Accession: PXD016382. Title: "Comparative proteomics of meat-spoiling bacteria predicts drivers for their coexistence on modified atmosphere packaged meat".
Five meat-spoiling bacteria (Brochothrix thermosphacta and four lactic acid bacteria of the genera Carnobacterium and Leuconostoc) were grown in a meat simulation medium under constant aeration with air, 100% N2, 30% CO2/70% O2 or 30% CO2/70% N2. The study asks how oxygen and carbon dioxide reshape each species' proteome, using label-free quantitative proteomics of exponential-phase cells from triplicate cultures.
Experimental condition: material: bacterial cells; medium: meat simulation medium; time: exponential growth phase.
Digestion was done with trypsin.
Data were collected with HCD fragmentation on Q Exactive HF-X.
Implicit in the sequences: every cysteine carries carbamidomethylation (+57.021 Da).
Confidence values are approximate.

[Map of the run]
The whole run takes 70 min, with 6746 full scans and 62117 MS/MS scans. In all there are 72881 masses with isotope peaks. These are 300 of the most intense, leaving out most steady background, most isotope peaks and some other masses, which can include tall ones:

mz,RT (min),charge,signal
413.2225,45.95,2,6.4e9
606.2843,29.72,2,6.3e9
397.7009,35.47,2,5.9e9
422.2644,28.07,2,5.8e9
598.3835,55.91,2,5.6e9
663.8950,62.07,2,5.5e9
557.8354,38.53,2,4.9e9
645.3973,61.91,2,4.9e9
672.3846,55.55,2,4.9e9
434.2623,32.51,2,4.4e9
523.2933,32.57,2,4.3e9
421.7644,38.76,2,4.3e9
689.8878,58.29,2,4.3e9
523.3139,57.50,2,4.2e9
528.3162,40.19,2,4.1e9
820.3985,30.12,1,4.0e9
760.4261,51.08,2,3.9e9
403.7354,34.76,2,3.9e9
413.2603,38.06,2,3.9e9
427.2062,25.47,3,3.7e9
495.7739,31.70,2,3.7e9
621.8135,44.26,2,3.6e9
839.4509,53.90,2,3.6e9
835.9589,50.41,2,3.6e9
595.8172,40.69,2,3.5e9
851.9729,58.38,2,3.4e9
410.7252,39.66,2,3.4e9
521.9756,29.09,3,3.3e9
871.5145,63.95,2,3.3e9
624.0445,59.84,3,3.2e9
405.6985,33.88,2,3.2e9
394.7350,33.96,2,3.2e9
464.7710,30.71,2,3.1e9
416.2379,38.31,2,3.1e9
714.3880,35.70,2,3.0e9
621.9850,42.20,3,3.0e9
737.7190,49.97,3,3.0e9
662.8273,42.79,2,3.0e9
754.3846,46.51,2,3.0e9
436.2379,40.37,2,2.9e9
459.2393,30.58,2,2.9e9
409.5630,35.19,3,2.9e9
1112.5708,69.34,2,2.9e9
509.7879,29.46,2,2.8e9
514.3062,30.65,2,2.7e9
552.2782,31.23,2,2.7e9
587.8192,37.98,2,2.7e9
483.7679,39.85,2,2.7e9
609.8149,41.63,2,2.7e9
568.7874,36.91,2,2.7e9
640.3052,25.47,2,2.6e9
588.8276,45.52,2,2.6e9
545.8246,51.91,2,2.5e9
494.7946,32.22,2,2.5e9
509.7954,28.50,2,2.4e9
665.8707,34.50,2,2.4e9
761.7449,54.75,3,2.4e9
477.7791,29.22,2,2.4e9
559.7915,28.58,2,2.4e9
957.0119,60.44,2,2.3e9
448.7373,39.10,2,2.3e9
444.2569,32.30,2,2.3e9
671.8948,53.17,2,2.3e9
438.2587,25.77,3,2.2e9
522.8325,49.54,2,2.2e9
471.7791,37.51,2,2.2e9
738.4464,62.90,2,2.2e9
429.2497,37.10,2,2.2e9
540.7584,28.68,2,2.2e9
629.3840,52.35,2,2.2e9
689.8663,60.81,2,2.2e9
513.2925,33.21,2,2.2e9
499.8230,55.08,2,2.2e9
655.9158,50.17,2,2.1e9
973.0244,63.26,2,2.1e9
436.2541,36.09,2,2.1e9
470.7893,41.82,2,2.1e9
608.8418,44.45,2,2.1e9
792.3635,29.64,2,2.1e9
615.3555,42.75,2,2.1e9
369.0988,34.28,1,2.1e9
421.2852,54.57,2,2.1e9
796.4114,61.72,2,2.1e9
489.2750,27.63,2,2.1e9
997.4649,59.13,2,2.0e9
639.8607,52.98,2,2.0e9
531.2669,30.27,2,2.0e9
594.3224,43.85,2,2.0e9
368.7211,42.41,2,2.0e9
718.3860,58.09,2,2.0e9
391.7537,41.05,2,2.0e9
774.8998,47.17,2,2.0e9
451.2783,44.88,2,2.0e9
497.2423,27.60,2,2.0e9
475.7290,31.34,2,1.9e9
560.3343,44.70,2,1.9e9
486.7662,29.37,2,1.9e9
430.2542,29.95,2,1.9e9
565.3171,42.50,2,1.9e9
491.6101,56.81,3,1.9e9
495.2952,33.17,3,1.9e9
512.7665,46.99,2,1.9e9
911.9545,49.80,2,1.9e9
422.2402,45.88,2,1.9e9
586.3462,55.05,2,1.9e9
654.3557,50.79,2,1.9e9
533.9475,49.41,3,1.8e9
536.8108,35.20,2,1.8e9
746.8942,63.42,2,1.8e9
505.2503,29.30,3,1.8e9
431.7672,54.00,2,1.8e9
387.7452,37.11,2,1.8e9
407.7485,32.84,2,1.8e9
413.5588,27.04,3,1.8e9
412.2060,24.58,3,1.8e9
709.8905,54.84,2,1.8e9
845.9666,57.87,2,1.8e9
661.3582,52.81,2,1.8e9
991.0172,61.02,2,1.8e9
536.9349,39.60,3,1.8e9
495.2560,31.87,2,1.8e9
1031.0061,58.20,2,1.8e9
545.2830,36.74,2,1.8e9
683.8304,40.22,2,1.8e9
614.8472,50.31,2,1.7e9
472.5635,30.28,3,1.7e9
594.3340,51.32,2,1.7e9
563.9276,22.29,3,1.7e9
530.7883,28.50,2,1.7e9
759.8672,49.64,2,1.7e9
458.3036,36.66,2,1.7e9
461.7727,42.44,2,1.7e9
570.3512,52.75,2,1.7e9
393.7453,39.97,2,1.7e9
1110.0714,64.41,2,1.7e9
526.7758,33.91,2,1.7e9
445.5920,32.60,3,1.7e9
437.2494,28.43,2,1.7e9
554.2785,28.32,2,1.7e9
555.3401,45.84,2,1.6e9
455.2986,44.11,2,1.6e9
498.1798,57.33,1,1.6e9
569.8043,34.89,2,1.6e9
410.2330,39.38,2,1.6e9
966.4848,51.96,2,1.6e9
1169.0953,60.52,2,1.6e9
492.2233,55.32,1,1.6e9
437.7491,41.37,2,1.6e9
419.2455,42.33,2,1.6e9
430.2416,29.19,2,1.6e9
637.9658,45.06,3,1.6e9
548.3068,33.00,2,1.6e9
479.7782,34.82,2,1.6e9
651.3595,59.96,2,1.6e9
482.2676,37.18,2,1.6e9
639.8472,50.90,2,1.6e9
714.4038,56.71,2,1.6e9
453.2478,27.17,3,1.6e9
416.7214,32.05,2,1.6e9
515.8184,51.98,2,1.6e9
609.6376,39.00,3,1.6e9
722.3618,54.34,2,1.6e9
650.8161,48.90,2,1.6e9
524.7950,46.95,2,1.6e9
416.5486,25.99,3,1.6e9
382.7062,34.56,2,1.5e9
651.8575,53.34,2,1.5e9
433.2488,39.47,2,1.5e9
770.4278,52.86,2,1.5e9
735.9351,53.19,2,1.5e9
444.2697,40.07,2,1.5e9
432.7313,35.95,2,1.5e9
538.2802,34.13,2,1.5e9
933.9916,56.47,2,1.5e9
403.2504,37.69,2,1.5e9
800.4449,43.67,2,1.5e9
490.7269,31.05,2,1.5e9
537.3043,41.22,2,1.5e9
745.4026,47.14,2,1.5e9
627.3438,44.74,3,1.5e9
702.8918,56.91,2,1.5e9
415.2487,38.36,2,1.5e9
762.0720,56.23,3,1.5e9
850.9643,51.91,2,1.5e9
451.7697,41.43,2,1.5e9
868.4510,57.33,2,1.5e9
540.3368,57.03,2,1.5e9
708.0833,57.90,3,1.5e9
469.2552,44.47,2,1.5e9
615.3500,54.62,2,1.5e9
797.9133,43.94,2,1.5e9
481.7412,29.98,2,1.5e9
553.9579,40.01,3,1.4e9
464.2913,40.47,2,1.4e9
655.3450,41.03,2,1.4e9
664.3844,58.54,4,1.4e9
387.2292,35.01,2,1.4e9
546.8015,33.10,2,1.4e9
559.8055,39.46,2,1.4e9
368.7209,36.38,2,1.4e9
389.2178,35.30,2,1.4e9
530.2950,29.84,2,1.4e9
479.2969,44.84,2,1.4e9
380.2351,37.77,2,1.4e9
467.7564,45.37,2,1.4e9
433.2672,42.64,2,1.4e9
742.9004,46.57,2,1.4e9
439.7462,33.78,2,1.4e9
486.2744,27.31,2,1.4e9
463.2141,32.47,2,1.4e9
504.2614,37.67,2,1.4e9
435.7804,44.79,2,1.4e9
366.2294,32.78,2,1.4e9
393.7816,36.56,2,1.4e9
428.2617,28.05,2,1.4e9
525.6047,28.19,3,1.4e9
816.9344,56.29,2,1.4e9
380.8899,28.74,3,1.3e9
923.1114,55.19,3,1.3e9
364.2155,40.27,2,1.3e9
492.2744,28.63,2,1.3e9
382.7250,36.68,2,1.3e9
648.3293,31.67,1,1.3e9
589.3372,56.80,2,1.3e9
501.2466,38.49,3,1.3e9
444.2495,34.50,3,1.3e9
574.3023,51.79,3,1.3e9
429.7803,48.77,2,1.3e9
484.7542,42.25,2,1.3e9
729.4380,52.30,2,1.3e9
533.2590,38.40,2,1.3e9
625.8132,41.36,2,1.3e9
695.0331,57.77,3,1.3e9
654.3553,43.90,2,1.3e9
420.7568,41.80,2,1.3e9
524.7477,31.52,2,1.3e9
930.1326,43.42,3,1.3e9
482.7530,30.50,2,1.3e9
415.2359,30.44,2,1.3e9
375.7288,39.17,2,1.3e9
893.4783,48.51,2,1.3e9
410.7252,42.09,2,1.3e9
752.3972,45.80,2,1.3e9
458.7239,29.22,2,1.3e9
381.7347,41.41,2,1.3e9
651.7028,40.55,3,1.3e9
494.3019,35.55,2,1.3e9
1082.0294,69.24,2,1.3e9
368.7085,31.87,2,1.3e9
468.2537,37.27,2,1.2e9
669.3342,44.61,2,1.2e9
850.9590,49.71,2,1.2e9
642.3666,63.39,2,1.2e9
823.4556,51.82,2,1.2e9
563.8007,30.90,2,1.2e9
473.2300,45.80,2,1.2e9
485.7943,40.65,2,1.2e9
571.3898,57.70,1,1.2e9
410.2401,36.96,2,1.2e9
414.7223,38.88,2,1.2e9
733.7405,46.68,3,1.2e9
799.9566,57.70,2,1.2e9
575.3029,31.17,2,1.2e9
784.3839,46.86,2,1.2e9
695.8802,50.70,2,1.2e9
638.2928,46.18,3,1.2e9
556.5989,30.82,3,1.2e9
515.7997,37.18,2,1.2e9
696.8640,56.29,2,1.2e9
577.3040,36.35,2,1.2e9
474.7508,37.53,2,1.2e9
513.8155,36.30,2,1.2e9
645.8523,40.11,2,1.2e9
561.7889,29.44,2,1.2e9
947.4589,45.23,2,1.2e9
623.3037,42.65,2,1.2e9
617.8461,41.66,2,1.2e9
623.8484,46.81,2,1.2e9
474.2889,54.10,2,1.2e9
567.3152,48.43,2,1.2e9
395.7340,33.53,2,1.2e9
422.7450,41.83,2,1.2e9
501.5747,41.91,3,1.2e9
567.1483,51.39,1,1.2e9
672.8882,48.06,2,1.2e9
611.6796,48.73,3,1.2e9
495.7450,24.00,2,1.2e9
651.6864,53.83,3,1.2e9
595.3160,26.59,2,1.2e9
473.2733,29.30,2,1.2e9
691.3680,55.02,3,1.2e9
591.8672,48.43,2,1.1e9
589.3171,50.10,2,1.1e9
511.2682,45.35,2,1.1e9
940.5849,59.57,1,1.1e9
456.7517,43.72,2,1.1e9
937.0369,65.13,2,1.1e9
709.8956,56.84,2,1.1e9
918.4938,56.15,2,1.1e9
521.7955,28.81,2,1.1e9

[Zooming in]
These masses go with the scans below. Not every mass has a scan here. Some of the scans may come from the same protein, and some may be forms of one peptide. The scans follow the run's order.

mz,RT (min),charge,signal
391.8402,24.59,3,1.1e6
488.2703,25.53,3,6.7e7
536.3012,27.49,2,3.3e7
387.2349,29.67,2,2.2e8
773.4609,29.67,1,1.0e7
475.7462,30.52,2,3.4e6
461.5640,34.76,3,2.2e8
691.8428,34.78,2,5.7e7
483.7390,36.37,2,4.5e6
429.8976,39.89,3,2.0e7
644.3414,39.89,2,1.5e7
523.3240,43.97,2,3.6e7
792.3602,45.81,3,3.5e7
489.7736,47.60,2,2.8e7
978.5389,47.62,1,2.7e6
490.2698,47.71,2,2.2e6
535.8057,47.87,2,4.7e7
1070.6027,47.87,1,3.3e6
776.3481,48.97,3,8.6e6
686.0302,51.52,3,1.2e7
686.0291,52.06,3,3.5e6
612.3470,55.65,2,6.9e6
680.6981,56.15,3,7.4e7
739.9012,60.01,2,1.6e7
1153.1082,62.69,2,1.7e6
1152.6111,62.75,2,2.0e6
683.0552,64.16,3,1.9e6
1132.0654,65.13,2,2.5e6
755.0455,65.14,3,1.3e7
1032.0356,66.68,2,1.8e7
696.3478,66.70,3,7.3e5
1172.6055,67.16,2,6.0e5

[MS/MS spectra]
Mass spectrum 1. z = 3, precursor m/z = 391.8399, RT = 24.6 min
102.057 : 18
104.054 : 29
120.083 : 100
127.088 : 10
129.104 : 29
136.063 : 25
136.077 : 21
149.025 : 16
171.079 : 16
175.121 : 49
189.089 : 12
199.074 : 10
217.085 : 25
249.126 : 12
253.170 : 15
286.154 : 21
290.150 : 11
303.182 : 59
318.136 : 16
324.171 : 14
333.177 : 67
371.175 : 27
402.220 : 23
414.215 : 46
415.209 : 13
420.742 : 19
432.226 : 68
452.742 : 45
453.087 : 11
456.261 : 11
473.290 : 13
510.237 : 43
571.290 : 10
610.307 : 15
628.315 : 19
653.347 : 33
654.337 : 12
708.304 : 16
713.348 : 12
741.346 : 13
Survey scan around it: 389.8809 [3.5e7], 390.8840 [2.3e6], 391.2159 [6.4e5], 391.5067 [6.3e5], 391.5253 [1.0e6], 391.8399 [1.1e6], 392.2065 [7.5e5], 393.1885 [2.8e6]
Fragment ions: no ion series assigned
Leading candidate: no peptide assigned

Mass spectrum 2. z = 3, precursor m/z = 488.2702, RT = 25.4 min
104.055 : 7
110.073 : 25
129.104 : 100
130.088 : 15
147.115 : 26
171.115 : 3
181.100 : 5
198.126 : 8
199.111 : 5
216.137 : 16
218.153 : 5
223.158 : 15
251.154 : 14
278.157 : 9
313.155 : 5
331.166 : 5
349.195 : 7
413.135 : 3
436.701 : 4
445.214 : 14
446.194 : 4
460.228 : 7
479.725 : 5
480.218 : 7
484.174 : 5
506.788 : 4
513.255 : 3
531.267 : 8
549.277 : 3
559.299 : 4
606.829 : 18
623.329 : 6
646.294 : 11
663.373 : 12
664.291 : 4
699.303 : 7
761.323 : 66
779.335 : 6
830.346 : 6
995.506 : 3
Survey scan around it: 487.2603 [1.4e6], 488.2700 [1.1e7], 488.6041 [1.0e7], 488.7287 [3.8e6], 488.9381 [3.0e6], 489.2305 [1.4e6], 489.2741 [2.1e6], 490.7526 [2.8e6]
Fragment ions:
* 147.12 = y1
* 218.15 = y2
* 506.79 = y9²⁺
* 606.83 = y11²⁺
* 663.37 = y12²⁺
* 251.15 = b2
* 559.30 = b10²⁺
* 623.33 = b11²⁺
* 129.10 = y1-H2O
* 130.09 = y1-NH3
* 223.16 = a2
* 110.07 = imm(H)
Leading candidate: HLAENRPEGLQAK
Assignment confidence: 0.99

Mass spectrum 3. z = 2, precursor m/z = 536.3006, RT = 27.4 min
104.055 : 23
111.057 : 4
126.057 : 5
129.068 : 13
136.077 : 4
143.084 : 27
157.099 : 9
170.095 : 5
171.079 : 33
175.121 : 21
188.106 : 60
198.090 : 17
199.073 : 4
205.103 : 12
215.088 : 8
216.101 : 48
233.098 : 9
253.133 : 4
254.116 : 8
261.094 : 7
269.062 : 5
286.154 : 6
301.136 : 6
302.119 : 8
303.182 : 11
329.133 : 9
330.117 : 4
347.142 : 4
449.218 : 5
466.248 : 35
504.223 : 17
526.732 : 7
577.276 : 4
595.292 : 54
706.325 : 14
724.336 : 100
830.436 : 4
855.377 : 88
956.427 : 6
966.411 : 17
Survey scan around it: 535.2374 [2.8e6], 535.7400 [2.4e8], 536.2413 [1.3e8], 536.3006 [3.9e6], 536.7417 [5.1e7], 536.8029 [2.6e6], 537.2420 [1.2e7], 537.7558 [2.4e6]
Fragment ions: no ion series assigned
Leading candidate: no confident match

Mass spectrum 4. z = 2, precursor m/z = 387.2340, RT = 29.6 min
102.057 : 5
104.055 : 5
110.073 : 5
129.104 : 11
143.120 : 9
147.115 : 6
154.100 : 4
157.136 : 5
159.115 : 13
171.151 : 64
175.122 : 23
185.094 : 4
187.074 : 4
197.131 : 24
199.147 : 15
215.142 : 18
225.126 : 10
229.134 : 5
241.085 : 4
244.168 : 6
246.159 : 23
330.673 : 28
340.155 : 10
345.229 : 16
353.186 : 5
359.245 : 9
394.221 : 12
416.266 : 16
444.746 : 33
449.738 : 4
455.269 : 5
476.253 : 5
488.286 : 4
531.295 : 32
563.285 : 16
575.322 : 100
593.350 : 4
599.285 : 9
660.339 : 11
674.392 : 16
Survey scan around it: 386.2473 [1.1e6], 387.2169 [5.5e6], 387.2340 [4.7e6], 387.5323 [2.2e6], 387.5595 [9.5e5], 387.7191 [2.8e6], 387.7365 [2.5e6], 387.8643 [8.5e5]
Fragment ions:
* 175.12 = y1
* 246.16 = y2
* 359.25 = y3
* 488.29 = y4
* 575.32 = y5
* 674.39 = y6
* 199.15 = b2
* 229.13 = y2-NH3
* 171.15 = a2
* 102.06 = imm(E)
Leading candidate: VVSELAR
Assignment confidence: 0.98

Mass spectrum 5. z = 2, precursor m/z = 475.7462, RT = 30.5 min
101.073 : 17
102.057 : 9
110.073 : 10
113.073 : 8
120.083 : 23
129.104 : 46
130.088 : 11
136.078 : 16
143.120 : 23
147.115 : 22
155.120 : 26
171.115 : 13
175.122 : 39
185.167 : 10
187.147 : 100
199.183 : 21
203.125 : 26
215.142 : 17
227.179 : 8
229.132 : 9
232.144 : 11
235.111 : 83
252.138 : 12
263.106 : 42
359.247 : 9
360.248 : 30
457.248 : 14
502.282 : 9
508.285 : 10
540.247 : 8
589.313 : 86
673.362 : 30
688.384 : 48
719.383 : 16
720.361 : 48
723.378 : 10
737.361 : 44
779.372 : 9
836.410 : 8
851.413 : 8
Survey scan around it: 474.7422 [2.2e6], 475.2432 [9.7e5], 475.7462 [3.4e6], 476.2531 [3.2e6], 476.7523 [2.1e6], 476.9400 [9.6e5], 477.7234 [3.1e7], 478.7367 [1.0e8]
Fragment ions:
* 175.12 = y1
* 502.28 = y4
* 589.31 = y5
* 688.38 = y6
* 263.11 = b2
* 229.13 = y2-NH3
* 235.11 = a2
* 101.07 = imm(Q)
* 120.08 = imm(F)
Leading candidate: DFVSQQAR
Assignment confidence: 0.98

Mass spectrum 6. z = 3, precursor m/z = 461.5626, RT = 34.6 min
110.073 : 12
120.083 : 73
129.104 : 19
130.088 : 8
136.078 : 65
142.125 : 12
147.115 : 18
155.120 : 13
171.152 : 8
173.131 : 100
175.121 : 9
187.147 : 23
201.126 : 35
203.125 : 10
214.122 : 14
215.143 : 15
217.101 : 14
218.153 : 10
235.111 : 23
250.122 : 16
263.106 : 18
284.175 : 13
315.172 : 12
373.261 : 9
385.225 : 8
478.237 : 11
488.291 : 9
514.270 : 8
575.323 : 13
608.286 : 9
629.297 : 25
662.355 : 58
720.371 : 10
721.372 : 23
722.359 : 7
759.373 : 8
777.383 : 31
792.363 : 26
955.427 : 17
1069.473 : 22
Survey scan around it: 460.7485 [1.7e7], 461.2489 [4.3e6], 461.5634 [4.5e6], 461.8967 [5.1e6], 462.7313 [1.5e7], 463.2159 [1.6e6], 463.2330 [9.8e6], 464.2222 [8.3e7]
Fragment ions:
* 147.12 = y1
* 284.18 = y2
* 385.23 = y3
* 514.27 = y4
* 629.30 = y5
* 792.36 = y6
* 955.43 = y7
* 1069.47 = y8
* 215.14 = b2
* 129.10 = y1-H2O
* 130.09 = y1-NH3
* 187.15 = a2
* 315.17 = TVN internal
* 478.24 = TVNY internal
* 110.07 = imm(H)
* 136.08 = imm(Y)
Leading candidate: ITVNYYDETHK
Assignment confidence: 0.99

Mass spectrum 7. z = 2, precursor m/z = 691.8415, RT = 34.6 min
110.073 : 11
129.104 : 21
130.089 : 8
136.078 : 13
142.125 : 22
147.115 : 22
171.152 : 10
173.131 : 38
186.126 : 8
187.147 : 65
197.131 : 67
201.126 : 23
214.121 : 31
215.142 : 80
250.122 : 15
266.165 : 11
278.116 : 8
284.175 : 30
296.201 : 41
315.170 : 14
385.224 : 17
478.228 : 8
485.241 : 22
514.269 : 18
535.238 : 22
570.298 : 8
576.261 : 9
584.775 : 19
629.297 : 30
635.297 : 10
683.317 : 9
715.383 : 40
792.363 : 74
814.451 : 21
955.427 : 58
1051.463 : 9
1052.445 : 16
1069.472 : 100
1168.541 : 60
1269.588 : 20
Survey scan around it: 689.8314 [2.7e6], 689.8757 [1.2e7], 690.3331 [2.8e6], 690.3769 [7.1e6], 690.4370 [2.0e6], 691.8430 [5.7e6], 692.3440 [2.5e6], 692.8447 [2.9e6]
Same neutral mass as scan 6, at another charge and at about the same time. The peaks in common include scan 6's y1, y2, y3, y4, y5, y6, y7 and y8.
Fragment ions:
* 147.12 = y1
* 284.18 = y2
* 385.22 = y3
* 514.27 = y4
* 629.30 = y5
* 792.36 = y6
* 955.43 = y7
* 1069.47 = y8
* 535.24 = y8²⁺
* 1168.54 = y9
* 584.78 = y9²⁺
* 1269.59 = y10
* 635.30 = y10²⁺
* 215.14 = b2
* 129.10 = y1-H2O
* 130.09 = y1-NH3
* 266.17 = y2-H2O
* 1051.46 = y8-H2O
* 1052.45 = y8-NH3
* 576.26 = y9-NH3²⁺
* 197.13 = b2-H2O
* 296.20 = b3-H2O
* 187.15 = a2
* 173.13 = TV-CO internal
* 186.13 = VN-CO internal
* 201.13 = TV internal
* 214.12 = VN internal
* 250.12 = NY-CO internal
* 278.12 = NY internal
* 315.17 = TVN internal
* 110.07 = imm(H)
* 136.08 = imm(Y)
Leading candidate: ITVNYYDETHK
Assignment confidence: 0.99

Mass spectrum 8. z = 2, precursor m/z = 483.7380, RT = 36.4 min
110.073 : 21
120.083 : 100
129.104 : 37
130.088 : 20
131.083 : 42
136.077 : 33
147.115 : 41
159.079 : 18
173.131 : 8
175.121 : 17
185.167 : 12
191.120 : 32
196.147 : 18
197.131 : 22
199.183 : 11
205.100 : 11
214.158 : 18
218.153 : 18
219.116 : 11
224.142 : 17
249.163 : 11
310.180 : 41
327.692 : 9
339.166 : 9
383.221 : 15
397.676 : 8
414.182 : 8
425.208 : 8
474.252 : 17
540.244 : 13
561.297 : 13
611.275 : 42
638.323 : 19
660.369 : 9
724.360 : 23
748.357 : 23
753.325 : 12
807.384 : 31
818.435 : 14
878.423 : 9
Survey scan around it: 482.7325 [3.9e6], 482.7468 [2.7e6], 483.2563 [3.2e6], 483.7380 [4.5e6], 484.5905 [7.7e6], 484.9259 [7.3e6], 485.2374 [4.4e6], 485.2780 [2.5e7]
Fragment ions:
* 175.12 = y1
* 748.36 = y6
* 219.12 = b2
* 191.12 = a2
* 120.08 = imm(F)
Leading candidate: AFEELSDR
Assignment confidence: 0.80

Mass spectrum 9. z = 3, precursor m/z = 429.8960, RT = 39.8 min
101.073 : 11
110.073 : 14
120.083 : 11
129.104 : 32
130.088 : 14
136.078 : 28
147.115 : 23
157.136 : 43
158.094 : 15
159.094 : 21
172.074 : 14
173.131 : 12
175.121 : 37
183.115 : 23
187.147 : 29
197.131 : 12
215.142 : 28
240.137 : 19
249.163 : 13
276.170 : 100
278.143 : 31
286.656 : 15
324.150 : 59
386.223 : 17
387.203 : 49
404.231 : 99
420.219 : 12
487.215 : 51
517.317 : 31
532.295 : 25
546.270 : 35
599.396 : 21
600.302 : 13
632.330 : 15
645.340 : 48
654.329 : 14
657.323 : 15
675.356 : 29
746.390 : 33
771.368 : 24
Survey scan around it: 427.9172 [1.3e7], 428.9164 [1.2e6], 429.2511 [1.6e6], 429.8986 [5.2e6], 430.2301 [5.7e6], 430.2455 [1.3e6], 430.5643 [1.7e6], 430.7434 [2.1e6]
Fragment ions:
* 175.12 = y1
* 276.17 = y2
* 404.23 = y3
* 517.32 = y4
* 324.15 = b2
* 487.22 = b3
* 600.30 = b4
* 657.32 = b5
* 771.37 = b6
* 158.09 = y1-NH3
* 386.22 = y3-H2O
* 387.20 = y3-NH3
* 172.07 = GN internal
* 101.07 = imm(Q)
* 110.07 = imm(H)
* 136.08 = imm(Y)
* 159.09 = imm(W)
Leading candidate: WHYIGNLQTR
Assignment confidence: 0.98

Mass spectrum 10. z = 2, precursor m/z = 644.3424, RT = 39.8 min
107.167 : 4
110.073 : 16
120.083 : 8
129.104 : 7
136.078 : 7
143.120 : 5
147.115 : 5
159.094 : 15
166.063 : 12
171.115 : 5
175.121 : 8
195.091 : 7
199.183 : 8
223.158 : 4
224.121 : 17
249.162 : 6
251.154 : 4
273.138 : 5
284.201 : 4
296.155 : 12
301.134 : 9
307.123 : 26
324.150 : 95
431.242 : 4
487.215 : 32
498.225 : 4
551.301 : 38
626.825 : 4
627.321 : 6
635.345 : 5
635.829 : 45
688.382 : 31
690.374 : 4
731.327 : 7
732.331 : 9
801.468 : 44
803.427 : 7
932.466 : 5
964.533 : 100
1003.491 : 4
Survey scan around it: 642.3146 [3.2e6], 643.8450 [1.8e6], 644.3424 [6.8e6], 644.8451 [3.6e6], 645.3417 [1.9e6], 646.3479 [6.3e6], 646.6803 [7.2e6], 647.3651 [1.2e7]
Same neutral mass as scan 9, at another charge and at about the same time. Recurring here: scan 9's b2, b3 and y1.
Fragment ions:
* 175.12 = y1
* 688.38 = y6
* 801.47 = y7
* 964.53 = y8
* 551.30 = y9²⁺
* 324.15 = b2
* 487.22 = b3
* 296.16 = a2
* 635.83 = precursor-NH3²⁺
* 143.12 = IG-CO internal
* 171.12 = IG internal
* 273.14 = HY-CO internal
* 301.13 = HY internal
* 110.07 = imm(H)
* 136.08 = imm(Y)
* 159.09 = imm(W)
Leading candidate: WHYIGNLQTR
Assignment confidence: 0.99

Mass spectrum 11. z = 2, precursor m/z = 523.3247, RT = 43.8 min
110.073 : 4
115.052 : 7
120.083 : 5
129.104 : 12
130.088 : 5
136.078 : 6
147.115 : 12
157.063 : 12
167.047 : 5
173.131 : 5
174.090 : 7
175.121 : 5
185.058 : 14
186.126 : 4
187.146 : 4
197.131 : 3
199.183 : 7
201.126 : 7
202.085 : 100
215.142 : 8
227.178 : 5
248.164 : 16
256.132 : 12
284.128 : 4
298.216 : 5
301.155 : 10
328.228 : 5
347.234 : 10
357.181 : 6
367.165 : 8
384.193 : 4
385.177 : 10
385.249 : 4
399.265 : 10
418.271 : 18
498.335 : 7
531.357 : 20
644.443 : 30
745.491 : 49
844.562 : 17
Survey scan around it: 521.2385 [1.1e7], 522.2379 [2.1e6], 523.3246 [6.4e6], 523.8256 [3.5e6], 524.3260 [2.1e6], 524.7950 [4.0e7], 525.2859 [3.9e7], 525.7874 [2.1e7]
Fragment ions:
* 147.12 = y1
* 248.16 = y2
* 347.23 = y3
* 418.27 = y4
* 531.36 = y5
* 644.44 = y6
* 745.49 = y7
* 844.56 = y8
* 202.09 = b2
* 301.16 = b3
* 129.10 = y1-H2O
* 130.09 = y1-NH3
* 185.06 = b2-NH3
* 284.13 = b3-NH3
* 384.19 = b4-H2O
* 385.18 = b4-NH3
* 174.09 = a2
* 173.13 = VT-CO internal
* 187.15 = TL-CO internal
* 197.13 = TL-H2O internal
* 199.18 = LI-CO internal
* 201.13 = VT internal
* 215.14 = TL internal
* 227.18 = LI internal
* 298.22 = LIA internal
* 328.23 = TLI internal
* 385.25 = IAVT internal
* 399.27 = TLIA internal
Leading candidate: SNVTLIAVTK
Assignment confidence: 0.99

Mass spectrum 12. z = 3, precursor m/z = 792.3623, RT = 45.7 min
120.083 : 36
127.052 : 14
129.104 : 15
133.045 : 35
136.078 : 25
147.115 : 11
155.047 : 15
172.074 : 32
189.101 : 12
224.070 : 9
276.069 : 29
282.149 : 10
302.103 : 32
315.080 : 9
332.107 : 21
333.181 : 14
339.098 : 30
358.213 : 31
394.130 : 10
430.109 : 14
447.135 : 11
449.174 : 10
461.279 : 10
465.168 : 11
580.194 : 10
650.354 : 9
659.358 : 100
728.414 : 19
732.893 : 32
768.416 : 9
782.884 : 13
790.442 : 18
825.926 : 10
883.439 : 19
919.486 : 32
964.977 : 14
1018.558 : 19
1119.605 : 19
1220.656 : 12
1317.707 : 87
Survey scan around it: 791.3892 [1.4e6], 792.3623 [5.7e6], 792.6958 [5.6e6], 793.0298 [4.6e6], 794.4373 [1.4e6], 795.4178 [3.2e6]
Fragment ions:
* 147.12 = y1
* 333.18 = y3
* 461.28 = y4
* 790.44 = y7
* 919.49 = y8
* 1018.56 = y9
* 1119.61 = y10
* 1220.66 = y11
* 1317.71 = y12
* 659.36 = y12²⁺
* 732.89 = y13²⁺
* 768.42 = y14²⁺
* 825.93 = y15²⁺
* 883.44 = y16²⁺
* 964.98 = y17²⁺
* 172.07 = b2
* 332.11 = b3
* 447.14 = b4
* 129.10 = y1-H2O
* 650.35 = y12-H2O²⁺
* 155.05 = b2-NH3
* 315.08 = b3-NH3
* 430.11 = b4-NH3
* 276.07 = CD internal
* 302.10 = DDA internal
* 394.13 = DYD internal
* 449.17 = DDAF internal
* 465.17 = YDDA internal
* 120.08 = imm(F)
* 133.05 = imm(C(cam))
* 136.08 = imm(Y)
Leading candidate: GNCDYDDAFPTTVETEVKGEK
Assignment confidence: 0.99

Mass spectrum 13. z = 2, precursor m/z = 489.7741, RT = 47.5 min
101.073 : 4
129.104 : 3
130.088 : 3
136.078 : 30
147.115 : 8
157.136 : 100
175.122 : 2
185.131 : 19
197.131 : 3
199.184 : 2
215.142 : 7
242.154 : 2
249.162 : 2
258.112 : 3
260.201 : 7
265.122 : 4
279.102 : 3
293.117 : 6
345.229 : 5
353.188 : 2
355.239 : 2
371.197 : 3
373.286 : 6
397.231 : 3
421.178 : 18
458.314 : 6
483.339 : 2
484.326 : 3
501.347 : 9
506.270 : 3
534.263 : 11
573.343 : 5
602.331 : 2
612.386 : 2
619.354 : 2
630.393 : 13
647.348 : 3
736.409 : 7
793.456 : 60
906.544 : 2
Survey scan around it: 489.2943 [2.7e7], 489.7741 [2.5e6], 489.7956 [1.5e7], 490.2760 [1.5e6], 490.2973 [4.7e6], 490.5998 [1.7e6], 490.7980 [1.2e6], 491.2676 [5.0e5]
Fragment ions:
* 175.12 = y1
* 345.23 = y3
* 458.31 = y4
* 573.34 = y5
* 736.41 = y6
* 215.14 = a2
* 136.08 = imm(Y)
Leading candidate: EIYDLGIR
Assignment confidence: 0.90

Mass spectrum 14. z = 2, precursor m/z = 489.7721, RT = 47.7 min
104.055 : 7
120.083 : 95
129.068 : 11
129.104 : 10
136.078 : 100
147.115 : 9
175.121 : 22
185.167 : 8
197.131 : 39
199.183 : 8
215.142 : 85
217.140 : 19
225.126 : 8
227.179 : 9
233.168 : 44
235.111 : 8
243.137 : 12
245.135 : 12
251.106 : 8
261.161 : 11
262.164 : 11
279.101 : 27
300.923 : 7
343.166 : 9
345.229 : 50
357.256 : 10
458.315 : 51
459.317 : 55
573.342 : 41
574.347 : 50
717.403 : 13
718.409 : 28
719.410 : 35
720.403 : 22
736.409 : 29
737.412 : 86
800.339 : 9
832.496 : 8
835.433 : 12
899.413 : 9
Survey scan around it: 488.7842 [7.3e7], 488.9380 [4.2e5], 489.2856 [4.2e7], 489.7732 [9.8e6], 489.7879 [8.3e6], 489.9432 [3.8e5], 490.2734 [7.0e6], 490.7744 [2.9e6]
The same precursor as scan 13 and at about the same time. Recurring here: that scan's y1, y3, y4, y5 and y6.
Fragment ions:
* 175.12 = y1
* 345.23 = y3
* 458.32 = y4
* 573.34 = y5
* 736.41 = y6
* 243.14 = b2
* 225.13 = b2-H2O
* 215.14 = a2
* 136.08 = imm(Y)
Leading candidate: EIYDLGIR
Assignment confidence: 0.95

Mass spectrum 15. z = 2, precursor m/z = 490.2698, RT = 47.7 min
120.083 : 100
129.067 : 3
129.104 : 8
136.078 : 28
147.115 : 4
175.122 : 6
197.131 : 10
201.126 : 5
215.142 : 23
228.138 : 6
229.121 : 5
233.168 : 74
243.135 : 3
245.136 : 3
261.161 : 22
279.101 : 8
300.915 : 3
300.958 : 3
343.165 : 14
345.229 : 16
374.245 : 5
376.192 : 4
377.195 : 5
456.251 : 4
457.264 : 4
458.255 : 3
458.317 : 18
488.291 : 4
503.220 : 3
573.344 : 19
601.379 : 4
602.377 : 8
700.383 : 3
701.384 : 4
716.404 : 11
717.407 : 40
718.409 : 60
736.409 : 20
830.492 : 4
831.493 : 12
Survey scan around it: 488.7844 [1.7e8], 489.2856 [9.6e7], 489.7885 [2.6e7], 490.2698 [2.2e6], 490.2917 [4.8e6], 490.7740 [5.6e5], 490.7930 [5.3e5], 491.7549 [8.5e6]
Fragment ions:
* 175.12 = y1
* 345.23 = y3
* 458.32 = y4
* 573.34 = y5
* 736.41 = y6
* 243.14 = b2
* 831.49 = y7-H2O
* 503.22 = b4-H2O
* 215.14 = a2
* 136.08 = imm(Y)
Leading candidate: EIYDLGIR via the M+1 peak
Assignment confidence: 0.90

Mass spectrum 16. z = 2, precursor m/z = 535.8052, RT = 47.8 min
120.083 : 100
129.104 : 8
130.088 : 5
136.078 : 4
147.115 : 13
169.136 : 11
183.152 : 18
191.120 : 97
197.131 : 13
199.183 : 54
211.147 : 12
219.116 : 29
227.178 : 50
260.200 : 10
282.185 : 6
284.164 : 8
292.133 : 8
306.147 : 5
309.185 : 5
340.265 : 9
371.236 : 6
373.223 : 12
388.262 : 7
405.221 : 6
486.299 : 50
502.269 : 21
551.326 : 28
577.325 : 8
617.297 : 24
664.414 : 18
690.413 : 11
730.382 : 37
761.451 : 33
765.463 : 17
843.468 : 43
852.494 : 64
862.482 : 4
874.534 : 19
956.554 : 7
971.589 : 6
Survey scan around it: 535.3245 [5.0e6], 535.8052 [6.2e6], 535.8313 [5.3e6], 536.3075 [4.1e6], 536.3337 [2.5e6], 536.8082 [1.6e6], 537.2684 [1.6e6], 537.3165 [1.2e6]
Fragment ions:
* 147.12 = y1
* 260.20 = y2
* 388.26 = y3
* 551.33 = y4
* 664.41 = y5
* 765.46 = y6
* 852.49 = y7
* 219.12 = b2
* 306.15 = b3
* 129.10 = y1-H2O
* 130.09 = y1-NH3
* 371.24 = y3-NH3
* 502.27 = b5-H2O
* 191.12 = a2
* 292.13 = YQ internal
* 405.22 = LYQ internal
* 120.08 = imm(F)
* 136.08 = imm(Y)
Leading candidate: AFSTLYQLK
Assignment confidence: 0.99
Likely interfering peptide: ILILDEPTR, charge 2, m/z 535.32; its peaks: b2 227.18, b3 340.27, y3 373.22, y5 617.30, y6 730.38, y7 843.47, y8 956.55

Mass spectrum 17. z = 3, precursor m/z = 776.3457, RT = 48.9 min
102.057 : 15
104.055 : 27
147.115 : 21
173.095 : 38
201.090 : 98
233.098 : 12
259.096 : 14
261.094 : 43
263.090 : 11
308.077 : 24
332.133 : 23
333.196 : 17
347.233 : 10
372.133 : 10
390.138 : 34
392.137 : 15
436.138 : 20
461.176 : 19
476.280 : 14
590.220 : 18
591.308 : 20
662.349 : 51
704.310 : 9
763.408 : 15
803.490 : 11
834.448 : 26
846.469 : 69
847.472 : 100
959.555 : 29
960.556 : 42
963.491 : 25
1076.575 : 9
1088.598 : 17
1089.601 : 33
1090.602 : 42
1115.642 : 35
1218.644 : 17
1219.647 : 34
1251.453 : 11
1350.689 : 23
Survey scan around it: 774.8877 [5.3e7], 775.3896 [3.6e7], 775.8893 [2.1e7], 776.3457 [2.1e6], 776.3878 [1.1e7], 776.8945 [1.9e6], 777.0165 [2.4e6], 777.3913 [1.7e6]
Fragment ions:
* 147.12 = y1
* 333.20 = y2
* 763.41 = y6
* 834.45 = y7
* 963.49 = y8
* 1076.58 = y9
* 1251.45 = b11
* 102.06 = imm(E)
* 104.06 = imm(M)
Leading candidate: VDGM[+15.9949]FHCGDSELEATDTIWK
Assignment confidence: 0.90
Likely interfering peptide: AEMEEIALADETVK, charge 2, m/z 774.89; its peaks: b2 201.09, b3 332.13, y3 347.23, b4 461.18, y4 476.28, b5 590.22, y5 591.31, y8 846.47, y9 959.56, y10 1088.60

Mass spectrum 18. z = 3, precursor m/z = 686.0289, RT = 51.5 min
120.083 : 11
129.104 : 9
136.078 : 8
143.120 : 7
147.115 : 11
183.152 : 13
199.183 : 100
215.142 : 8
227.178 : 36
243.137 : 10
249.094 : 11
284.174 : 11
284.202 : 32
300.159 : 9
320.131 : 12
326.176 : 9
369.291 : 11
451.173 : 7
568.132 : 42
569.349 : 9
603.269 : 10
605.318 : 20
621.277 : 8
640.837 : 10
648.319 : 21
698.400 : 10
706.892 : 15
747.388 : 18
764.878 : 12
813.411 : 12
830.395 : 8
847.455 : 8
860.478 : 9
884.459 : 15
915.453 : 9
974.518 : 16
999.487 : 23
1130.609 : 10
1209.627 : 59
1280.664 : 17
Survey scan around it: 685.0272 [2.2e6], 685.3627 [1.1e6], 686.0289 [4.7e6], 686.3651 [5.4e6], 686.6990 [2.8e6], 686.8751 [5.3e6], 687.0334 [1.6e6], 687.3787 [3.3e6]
Fragment ions:
* 147.12 = y1
* 284.17 = y2
* 569.35 = y5
* 698.40 = y6
* 884.46 = y8
* 999.49 = y9
* 1209.63 = y11
* 605.32 = y11²⁺
* 1280.66 = y12
* 640.84 = y12²⁺
* 764.88 = y14²⁺
* 830.40 = y15²⁺
* 915.45 = y17²⁺
* 227.18 = b2
* 284.20 = b3
* 847.46 = b8
* 129.10 = y1-H2O
* 199.18 = a2
* 215.14 = TI internal
* 249.09 = TM[+15.9949] internal
* 300.16 = IDA internal
* 320.13 = TM[+15.9949]A internal
* 326.18 = PID internal
* 451.17 = MTM[+15.9949]A internal
Leading candidate: IIGLMTM[+15.9949]APIDADEATIHK
Assignment confidence: 0.90
Close rivals: IIGLM[+15.9949]TMAPIDADEATIHK (confidence 0.05)
The fragments leave the site open.

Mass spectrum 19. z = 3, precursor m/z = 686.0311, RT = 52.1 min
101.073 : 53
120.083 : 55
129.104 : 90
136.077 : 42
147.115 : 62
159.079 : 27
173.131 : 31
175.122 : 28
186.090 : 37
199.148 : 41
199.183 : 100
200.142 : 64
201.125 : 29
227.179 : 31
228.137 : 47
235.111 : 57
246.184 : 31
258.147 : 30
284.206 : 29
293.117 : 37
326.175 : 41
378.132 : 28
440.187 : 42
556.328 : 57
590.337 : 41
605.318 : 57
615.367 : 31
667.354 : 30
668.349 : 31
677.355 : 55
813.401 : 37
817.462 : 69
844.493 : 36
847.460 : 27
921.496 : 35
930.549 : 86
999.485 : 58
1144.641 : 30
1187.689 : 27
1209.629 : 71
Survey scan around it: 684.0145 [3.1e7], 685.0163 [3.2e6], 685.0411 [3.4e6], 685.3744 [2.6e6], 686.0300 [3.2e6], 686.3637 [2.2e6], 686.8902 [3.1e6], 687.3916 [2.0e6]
Same precursor as scan 18. A modification may sit on another residue here, which would move the fragments between the two sites. Shared peaks include that scan's b2, b8, y1, y9, y11 and y11²⁺.
Fragment ions:
* 147.12 = y1
* 999.49 = y9
* 1209.63 = y11
* 605.32 = y11²⁺
* 227.18 = b2
* 847.46 = b8
* 129.10 = y1-H2O
* 199.18 = a2
* 326.18 = PID internal
Leading candidate: IIGLM[+15.9949]TMAPIDADEATIHK
Assignment confidence: 0.55
Close rivals: IIGLMTM[+15.9949]APIDADEATIHK (confidence 0.35)
The fragments leave the site open.

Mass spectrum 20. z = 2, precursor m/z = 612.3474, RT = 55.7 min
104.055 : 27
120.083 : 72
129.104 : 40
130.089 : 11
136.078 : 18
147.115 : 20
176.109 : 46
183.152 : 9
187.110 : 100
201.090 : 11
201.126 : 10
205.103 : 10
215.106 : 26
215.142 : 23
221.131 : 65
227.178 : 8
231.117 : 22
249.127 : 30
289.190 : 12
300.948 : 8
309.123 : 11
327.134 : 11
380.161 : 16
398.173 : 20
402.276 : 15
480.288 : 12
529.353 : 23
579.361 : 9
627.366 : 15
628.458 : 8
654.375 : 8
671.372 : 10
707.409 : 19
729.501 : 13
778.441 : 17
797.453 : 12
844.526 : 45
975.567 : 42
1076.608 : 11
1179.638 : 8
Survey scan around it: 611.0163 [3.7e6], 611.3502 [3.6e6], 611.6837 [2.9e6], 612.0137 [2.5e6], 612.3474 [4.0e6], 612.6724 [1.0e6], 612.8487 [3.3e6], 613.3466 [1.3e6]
Fragment ions:
* 147.12 = y1
* 289.19 = y3
* 402.28 = y4
* 729.50 = y7
* 844.53 = y8
* 975.57 = y9
* 1076.61 = y10
* 249.13 = b2
* 129.10 = y1-H2O
* 130.09 = y1-NH3
* 201.13 = y2-NH3
* 231.12 = b2-H2O
* 221.13 = a2
* 215.14 = TL internal
* 227.18 = LL internal
* 104.06 = imm(M)
* 120.08 = imm(F)
Leading candidate: FTMN[+0.9840]TLLLAAK
Assignment confidence: 0.99

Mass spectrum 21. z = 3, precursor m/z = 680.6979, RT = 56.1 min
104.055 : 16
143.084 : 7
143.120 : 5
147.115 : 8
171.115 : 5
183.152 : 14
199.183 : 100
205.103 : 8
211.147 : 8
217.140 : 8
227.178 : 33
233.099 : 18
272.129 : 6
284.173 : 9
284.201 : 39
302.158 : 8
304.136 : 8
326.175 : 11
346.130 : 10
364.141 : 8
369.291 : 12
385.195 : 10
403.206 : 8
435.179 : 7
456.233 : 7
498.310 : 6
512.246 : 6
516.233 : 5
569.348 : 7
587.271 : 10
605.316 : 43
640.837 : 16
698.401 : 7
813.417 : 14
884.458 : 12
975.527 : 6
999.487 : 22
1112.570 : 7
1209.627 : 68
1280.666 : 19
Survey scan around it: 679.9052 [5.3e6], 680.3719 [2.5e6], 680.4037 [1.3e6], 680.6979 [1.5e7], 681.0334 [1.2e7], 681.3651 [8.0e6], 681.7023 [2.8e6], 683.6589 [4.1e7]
Relative to scan 18, the neutral mass is about 15.99 Da lighter. The peaks in common include that scan's y2, y5, y8, y9, y11, y11²⁺, y12 and y12²⁺.
Fragment ions:
* 147.12 = y1
* 284.17 = y2
* 498.31 = y4
* 569.35 = y5
* 813.42 = y7
* 884.46 = y8
* 999.49 = y9
* 1112.57 = y10
* 1209.63 = y11
* 605.32 = y11²⁺
* 1280.67 = y12
* 640.84 = y12²⁺
* 227.18 = b2
* 284.20 = b3
* 199.18 = a2
* 143.12 = IG-CO internal
* 171.12 = IG internal
* 183.15 = PI-CO internal
* 205.10 = MT-CO internal
* 211.15 = PI internal
* 233.10 = MT internal
* 302.16 = GLM internal
* 304.14 = TMA internal
* 326.18 = PID internal
* 346.13 = MTM-H2O internal
* 364.14 = MTM internal
* 403.21 = GLMT internal
* 435.18 = MTMA internal
* 104.06 = imm(M)
Leading candidate: IIGLMTMAPIDADEATIHK
Assignment confidence: 0.99

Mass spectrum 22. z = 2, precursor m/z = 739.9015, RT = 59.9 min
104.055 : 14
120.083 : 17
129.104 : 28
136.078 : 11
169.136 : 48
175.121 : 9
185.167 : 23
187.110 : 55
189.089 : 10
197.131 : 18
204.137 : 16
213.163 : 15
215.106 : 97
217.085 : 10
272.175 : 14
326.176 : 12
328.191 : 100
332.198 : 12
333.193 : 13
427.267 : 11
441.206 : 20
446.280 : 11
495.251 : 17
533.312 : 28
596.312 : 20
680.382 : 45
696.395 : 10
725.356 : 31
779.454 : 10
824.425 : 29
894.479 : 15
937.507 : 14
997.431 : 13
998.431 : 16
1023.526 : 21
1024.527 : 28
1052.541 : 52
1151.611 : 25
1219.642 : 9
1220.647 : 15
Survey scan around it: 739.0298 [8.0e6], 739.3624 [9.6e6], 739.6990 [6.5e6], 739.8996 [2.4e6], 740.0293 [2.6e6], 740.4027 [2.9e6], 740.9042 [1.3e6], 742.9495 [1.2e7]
Fragment ions:
* 204.14 = y2
* 332.20 = y3
* 596.31 = y5
* 725.36 = y6
* 824.43 = y7
* 937.51 = y8
* 1052.54 = y9
* 1151.61 = y10
* 215.11 = b2
* 328.19 = b3
* 129.10 = y1-H2O
* 187.11 = a2
* 185.17 = VL-CO internal
* 213.16 = VL internal
* 136.08 = imm(Y)
Leading candidate: DVLVDLVETYQGK
Assignment confidence: 0.99

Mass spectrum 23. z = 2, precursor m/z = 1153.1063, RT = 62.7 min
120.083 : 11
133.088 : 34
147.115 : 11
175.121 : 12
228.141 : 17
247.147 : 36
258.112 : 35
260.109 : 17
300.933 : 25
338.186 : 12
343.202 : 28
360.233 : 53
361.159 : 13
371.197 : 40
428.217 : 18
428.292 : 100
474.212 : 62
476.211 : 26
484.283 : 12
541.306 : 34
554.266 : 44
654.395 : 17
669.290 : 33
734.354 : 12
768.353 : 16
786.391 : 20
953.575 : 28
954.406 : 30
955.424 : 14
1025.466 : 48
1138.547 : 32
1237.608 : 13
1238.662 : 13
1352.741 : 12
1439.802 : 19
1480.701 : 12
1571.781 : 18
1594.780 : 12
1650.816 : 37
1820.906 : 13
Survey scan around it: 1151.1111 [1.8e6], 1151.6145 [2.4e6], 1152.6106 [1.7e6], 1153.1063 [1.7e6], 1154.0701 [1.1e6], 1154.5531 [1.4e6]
Fragment ions:
* 147.12 = y1
* 428.29 = y4
* 953.58 = y9
* 1352.74 = y13
* 1439.80 = y14
* 260.11 = b2
* 361.16 = b3
Leading candidate: MQTYLDLSNGDLPTDLVPALK via the M+1 peak
Assignment confidence: 0.90

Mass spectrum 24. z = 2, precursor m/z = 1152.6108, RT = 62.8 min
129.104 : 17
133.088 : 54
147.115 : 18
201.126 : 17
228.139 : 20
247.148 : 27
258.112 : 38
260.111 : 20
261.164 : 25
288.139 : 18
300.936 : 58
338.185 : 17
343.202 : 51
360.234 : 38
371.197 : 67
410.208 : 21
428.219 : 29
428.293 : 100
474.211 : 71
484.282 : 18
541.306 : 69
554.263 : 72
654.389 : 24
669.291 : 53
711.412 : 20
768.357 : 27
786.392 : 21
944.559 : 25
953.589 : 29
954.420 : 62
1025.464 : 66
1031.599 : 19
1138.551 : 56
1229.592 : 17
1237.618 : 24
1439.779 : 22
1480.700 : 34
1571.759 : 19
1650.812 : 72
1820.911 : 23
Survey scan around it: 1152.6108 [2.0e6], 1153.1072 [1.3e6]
Fragment ions:
* 147.12 = y1
* 428.29 = y4
* 1439.78 = y14
* 260.11 = b2
Leading candidate: MQTYLDLSNGDLPTDLVPALK
Assignment confidence: 0.60

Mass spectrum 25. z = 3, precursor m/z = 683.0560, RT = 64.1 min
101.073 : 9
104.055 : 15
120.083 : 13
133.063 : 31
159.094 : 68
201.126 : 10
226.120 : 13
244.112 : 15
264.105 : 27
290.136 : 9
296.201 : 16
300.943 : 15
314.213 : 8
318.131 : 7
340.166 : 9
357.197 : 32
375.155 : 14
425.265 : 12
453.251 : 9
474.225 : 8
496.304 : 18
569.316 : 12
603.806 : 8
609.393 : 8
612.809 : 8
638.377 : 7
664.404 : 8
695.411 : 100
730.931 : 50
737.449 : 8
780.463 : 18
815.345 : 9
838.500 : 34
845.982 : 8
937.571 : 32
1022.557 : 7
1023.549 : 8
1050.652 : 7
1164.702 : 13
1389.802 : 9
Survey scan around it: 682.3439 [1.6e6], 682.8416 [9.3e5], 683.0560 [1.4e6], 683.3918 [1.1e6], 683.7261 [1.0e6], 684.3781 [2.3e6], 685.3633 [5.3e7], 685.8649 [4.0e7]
Fragment ions:
* 425.27 = y3
* 496.30 = y4
* 609.39 = y5
* 737.45 = y6
* 838.50 = y7
* 937.57 = y8
* 1050.65 = y9
* 1164.70 = y10
* 1389.80 = y12
* 695.41 = y12²⁺
* 730.93 = y13²⁺
* 780.46 = y14²⁺
* 845.98 = y15²⁺
* 357.20 = b3
* 638.38 = y11-NH3²⁺
* 201.13 = VT internal
* 226.12 = PQ internal
* 244.11 = GW internal
* 290.14 = WM-CO internal
* 296.20 = IVT-H2O internal
* 314.21 = IVT internal
* 318.13 = WM internal
* 340.17 = PQN internal
* 375.16 = GWM internal
* 453.25 = PQNI internal
* 474.23 = GWMV internal
* 101.07 = imm(Q)
* 104.06 = imm(M)
* 159.09 = imm(W)
Leading candidate: IGWMVAPQNIVTQLAHIR
Assignment confidence: 0.99

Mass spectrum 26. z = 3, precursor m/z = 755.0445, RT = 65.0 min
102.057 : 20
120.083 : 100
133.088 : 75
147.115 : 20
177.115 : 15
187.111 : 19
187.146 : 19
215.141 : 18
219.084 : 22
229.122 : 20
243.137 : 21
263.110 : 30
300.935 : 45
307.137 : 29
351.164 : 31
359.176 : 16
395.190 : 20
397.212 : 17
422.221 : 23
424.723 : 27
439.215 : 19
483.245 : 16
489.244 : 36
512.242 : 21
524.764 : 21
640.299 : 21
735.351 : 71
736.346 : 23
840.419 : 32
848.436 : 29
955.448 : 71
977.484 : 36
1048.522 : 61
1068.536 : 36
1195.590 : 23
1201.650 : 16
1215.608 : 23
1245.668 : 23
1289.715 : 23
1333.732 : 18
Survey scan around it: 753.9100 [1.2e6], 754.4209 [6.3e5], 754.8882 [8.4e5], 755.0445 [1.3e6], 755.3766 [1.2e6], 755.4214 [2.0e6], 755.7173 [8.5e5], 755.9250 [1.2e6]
Fragment ions:
* 147.12 = y1
* 397.21 = y3
* 512.24 = y4
* 640.30 = y5
* 840.42 = y7
* 955.45 = y8
* 1068.54 = y9
* 1215.61 = y10
* 422.22 = b4
* 735.35 = b7
* 848.44 = b8
* 424.72 = b8²⁺
* 977.48 = b9
* 489.24 = b9²⁺
* 1048.52 = b10
* 524.76 = b10²⁺
* 1195.59 = b11
* 359.18 = b7-H2O²⁺
* 215.14 = EI-CO internal
* 229.12 = ID internal
* 243.14 = EI internal
* 102.06 = imm(E)
* 120.08 = imm(F)
Leading candidate: HGINPSEIEAFIDSLQDYSK
Assignment confidence: 0.99

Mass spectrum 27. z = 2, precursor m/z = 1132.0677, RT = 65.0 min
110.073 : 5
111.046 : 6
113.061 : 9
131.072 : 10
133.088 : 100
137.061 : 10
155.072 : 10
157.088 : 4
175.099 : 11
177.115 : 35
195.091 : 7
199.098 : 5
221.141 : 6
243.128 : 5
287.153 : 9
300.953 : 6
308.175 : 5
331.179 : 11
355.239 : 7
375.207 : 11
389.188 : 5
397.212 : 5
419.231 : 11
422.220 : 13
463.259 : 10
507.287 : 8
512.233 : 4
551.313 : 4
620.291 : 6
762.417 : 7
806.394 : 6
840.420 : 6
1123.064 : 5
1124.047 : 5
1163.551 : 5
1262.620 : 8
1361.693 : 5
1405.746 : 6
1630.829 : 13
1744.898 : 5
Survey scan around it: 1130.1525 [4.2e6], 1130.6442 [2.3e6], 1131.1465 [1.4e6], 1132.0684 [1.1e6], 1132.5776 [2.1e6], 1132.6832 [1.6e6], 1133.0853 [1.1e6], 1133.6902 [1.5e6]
Same neutral mass as scan 26, at another charge and at about the same time. Recurring here: scan 26's b4, y3, y4 and y7.
Fragment ions:
* 397.21 = y3
* 512.23 = y4
* 840.42 = y7
* 195.09 = b2
* 308.18 = b3
* 422.22 = b4
* 1123.06 = precursor-H2O²⁺
* 110.07 = imm(H)
Leading candidate: HGINPSEIEAFIDSLQDYSK
Assignment confidence: 0.90

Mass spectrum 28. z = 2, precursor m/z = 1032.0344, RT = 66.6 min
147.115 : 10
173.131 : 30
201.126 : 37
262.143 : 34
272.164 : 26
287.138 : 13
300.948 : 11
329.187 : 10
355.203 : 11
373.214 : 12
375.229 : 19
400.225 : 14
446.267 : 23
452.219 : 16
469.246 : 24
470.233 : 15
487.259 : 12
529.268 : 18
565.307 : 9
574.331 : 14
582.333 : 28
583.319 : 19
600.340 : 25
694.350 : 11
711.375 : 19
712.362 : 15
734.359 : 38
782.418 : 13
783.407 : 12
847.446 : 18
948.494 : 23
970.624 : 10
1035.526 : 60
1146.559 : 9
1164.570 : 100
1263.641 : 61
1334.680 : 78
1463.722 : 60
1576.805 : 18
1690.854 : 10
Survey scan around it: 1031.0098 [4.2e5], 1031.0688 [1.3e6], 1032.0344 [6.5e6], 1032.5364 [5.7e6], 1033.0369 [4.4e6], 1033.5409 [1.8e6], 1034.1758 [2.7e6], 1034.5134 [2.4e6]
Fragment ions:
* 147.12 = y1
* 262.14 = y2
* 375.23 = y3
* 446.27 = y4
* 574.33 = y5
* 734.36 = y6
* 847.45 = y7
* 948.49 = y8
* 1035.53 = y9
* 1164.57 = y10
* 1263.64 = y11
* 1334.68 = y12
* 1463.72 = y13
* 1576.81 = y14
* 1690.85 = y15
* 201.13 = b2
* 272.16 = b3
* 373.21 = b4
* 487.26 = b5
* 600.34 = b6
* 1146.56 = y10-H2O
* 355.20 = b4-H2O
* 469.25 = b5-H2O
* 470.23 = b5-NH3
* 582.33 = b6-H2O
* 583.32 = b6-NH3
* 711.38 = b7-H2O
* 712.36 = b7-NH3
* 782.42 = b8-H2O
* 173.13 = a2
* 287.14 = ATN internal
* 329.19 = TNL internal
* 400.23 = IATN internal
Leading candidate: SIATNLEAVESTLCQAIDK
Assignment confidence: 0.99

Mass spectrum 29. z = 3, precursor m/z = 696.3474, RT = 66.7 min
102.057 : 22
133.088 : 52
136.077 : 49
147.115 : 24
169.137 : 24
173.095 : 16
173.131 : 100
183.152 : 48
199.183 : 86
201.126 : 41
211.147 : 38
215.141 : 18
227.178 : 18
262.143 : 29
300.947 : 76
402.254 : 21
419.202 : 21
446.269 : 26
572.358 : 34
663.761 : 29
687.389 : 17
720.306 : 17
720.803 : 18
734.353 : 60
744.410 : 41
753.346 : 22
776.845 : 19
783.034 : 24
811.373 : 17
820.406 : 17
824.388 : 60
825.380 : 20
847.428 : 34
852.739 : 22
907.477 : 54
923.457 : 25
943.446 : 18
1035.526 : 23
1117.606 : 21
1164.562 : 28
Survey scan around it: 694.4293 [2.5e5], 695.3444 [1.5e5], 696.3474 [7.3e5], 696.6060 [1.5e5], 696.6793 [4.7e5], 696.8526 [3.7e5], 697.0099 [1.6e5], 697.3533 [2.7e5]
Relative to scan 28, the neutral mass is about 23.97 Da heavier. The peaks in common include scan 28's b2, y1, y2, y4, y6, y7, y9 and y10.
Fragment ions:
* 147.12 = y1
* 262.14 = y2
* 446.27 = y4
* 734.35 = y6
* 847.43 = y7
* 1035.53 = y9
* 1164.56 = y10
* 201.13 = b2
* 753.35 = b7
* 824.39 = b8
* 923.46 = b9
* 173.13 = a2
* 102.06 = imm(E)
Leading candidate: SIATNLEAVESTLCQAIDK plus an aluminium ion in place of three protons (+23.958 Da), site not determined
Assignment confidence: 0.90

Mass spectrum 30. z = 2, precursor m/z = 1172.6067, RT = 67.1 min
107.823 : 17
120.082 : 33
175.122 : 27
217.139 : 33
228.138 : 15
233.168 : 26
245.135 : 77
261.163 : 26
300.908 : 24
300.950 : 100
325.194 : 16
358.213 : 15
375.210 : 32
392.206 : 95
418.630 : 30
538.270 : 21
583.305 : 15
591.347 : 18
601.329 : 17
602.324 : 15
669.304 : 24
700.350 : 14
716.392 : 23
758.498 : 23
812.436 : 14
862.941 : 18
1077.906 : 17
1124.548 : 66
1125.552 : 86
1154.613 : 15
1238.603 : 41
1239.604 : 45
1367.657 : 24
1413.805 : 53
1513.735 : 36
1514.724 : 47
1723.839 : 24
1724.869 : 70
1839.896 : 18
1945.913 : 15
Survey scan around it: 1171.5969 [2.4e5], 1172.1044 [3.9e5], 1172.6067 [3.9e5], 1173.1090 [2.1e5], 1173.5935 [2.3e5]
Fragment ions:
* 175.12 = y1
* 538.27 = y4
* 1124.55 = y10
* 1238.60 = y11
* 1367.66 = y12
* 1514.72 = y13
* 1724.87 = y15
* 862.94 = y15²⁺
* 245.14 = b2
* 392.21 = b3
* 716.39 = b6
* 601.33 = b5-H2O
* 217.14 = a2
* 325.19 = INP internal
* 375.21 = FIN internal
* 120.08 = imm(F)
* 1125.55 = y10 isotope
* 1239.60 = y11 isotope
Leading candidate: MIFINPIFQ[+0.9840]NPTGSIMSFER via the M+1 peak
Assignment confidence: 0.45
Close rivals: MIFINPIFQN[+0.9840]PTGSIMSFER via the M+1 peak (confidence 0.40)

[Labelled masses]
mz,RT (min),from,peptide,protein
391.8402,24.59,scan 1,unknown,-
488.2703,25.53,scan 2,HLAENRPEGLQAK,Pyridoxal phosphate homeostasis protein (A0A7Z8G497)
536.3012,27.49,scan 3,unknown,-
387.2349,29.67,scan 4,VVSELAR,Phosphoesterase (A0A2R8A1R2)
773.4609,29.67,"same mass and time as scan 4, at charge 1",VVSELAR,Phosphoesterase (A0A2R8A1R2)
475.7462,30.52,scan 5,DFVSQQAR,GntR family transcriptional regulator (A0A7Z8G4I8)
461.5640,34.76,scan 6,ITVNYYDETHK,Phosphoesterase (A0A2R8A1R2)
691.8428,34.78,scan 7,ITVNYYDETHK,Phosphoesterase (A0A2R8A1R2)
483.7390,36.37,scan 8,AFEELSDR (uncertain),"GntR family transcriptional regulator (A0A7Z8G4I8), if the peptide is right"
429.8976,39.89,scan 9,WHYIGNLQTR,Pyridoxal phosphate homeostasis protein (A0A7Z8G497)
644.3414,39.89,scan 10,WHYIGNLQTR,Pyridoxal phosphate homeostasis protein (A0A7Z8G497)
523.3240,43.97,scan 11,SNVTLIAVTK,Pyridoxal phosphate homeostasis protein (A0A7Z8G497)
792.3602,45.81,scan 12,GNCDYDDAFPTTVETEVKGEK,Phosphoesterase (A0A2R8A1R2)
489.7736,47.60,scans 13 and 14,EIYDLGIR,Pyridoxal phosphate homeostasis protein (A0A7Z8G497)
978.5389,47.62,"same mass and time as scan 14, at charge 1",EIYDLGIR,Pyridoxal phosphate homeostasis protein (A0A7Z8G497)
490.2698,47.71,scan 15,EIYDLGIR via the M+1 peak,Pyridoxal phosphate homeostasis protein (A0A7Z8G497)
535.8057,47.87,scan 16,AFSTLYQLK,Pyridoxal phosphate homeostasis protein (A0A7Z8G497)
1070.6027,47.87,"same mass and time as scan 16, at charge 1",AFSTLYQLK,Pyridoxal phosphate homeostasis protein (A0A7Z8G497)
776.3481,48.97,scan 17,VDGM[+15.9949]FHCGDSELEATDTIWK,Phosphoesterase (A0A2R8A1R2)
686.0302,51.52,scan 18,IIGLMTM[+15.9949]APIDADEATIHK (site uncertain),Pyridoxal phosphate homeostasis protein (A0A7Z8G497)
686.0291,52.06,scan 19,IIGLM[+15.9949]TMAPIDADEATIHK (site uncertain),Pyridoxal phosphate homeostasis protein (A0A7Z8G497)
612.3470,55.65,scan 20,FTMN[+0.9840]TLLLAAK,Phosphoesterase (A0A2R8A1R2)
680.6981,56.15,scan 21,IIGLMTMAPIDADEATIHK,Pyridoxal phosphate homeostasis protein (A0A7Z8G497)
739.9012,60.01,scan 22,DVLVDLVETYQGK,Phosphoesterase (A0A2R8A1R2)
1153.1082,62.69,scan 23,MQTYLDLSNGDLPTDLVPALK via the M+1 peak,GntR family transcriptional regulator (A0A7Z8G4I8)
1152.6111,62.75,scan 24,MQTYLDLSNGDLPTDLVPALK (uncertain),"GntR family transcriptional regulator (A0A7Z8G4I8), if the peptide is right"
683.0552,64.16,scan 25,IGWMVAPQNIVTQLAHIR,GntR family transcriptional regulator (A0A7Z8G4I8)
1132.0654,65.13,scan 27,HGINPSEIEAFIDSLQDYSK,Pyridoxal phosphate homeostasis protein (A0A7Z8G497)
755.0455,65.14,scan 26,HGINPSEIEAFIDSLQDYSK,Pyridoxal phosphate homeostasis protein (A0A7Z8G497)
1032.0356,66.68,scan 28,SIATNLEAVESTLCQAIDK,Pyridoxal phosphate homeostasis protein (A0A7Z8G497)
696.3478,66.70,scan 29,SIATNLEAVESTLCQAIDK + an aluminium ion in place of three protons (+23.958 Da) (site open),Pyridoxal phosphate homeostasis protein (A0A7Z8G497)
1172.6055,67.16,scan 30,MIFINPIFQ[+0.9840]NPTGSIMSFER via the M+1 peak (uncertain),GntR family transcriptional regulator (A0A7Z8G4I8)

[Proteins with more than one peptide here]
- Scans 2, 9, 10, 11, 13, 14, 15, 16, 18, 19, 21, 26, 27, 28 and 29: 8 peptides of Pyridoxal phosphate homeostasis protein (CKN69_12120, A0A7Z8G497). These scans cover residues 2-20, 26-35, 44-64, 75-84, 131-150 and 153-180 of its 224 residues.
- Scans 4, 6, 7, 12, 17, 20 and 22: 6 peptides of Phosphoesterase (CKN69_12920, A0A2R8A1R2). These scans cover residues 14-46, 53-73, 86-96 and 149-166 of its 170 residues.
- Scans 5, 23, 25 and 30: 4 peptides of GntR family transcriptional regulator (CKN69_06215, A0A7Z8G4I8). These scans cover residues 120-140, 258-277, 336-353 and 375-382 of its 465 residues. Scans 8 and 24 may belong here too.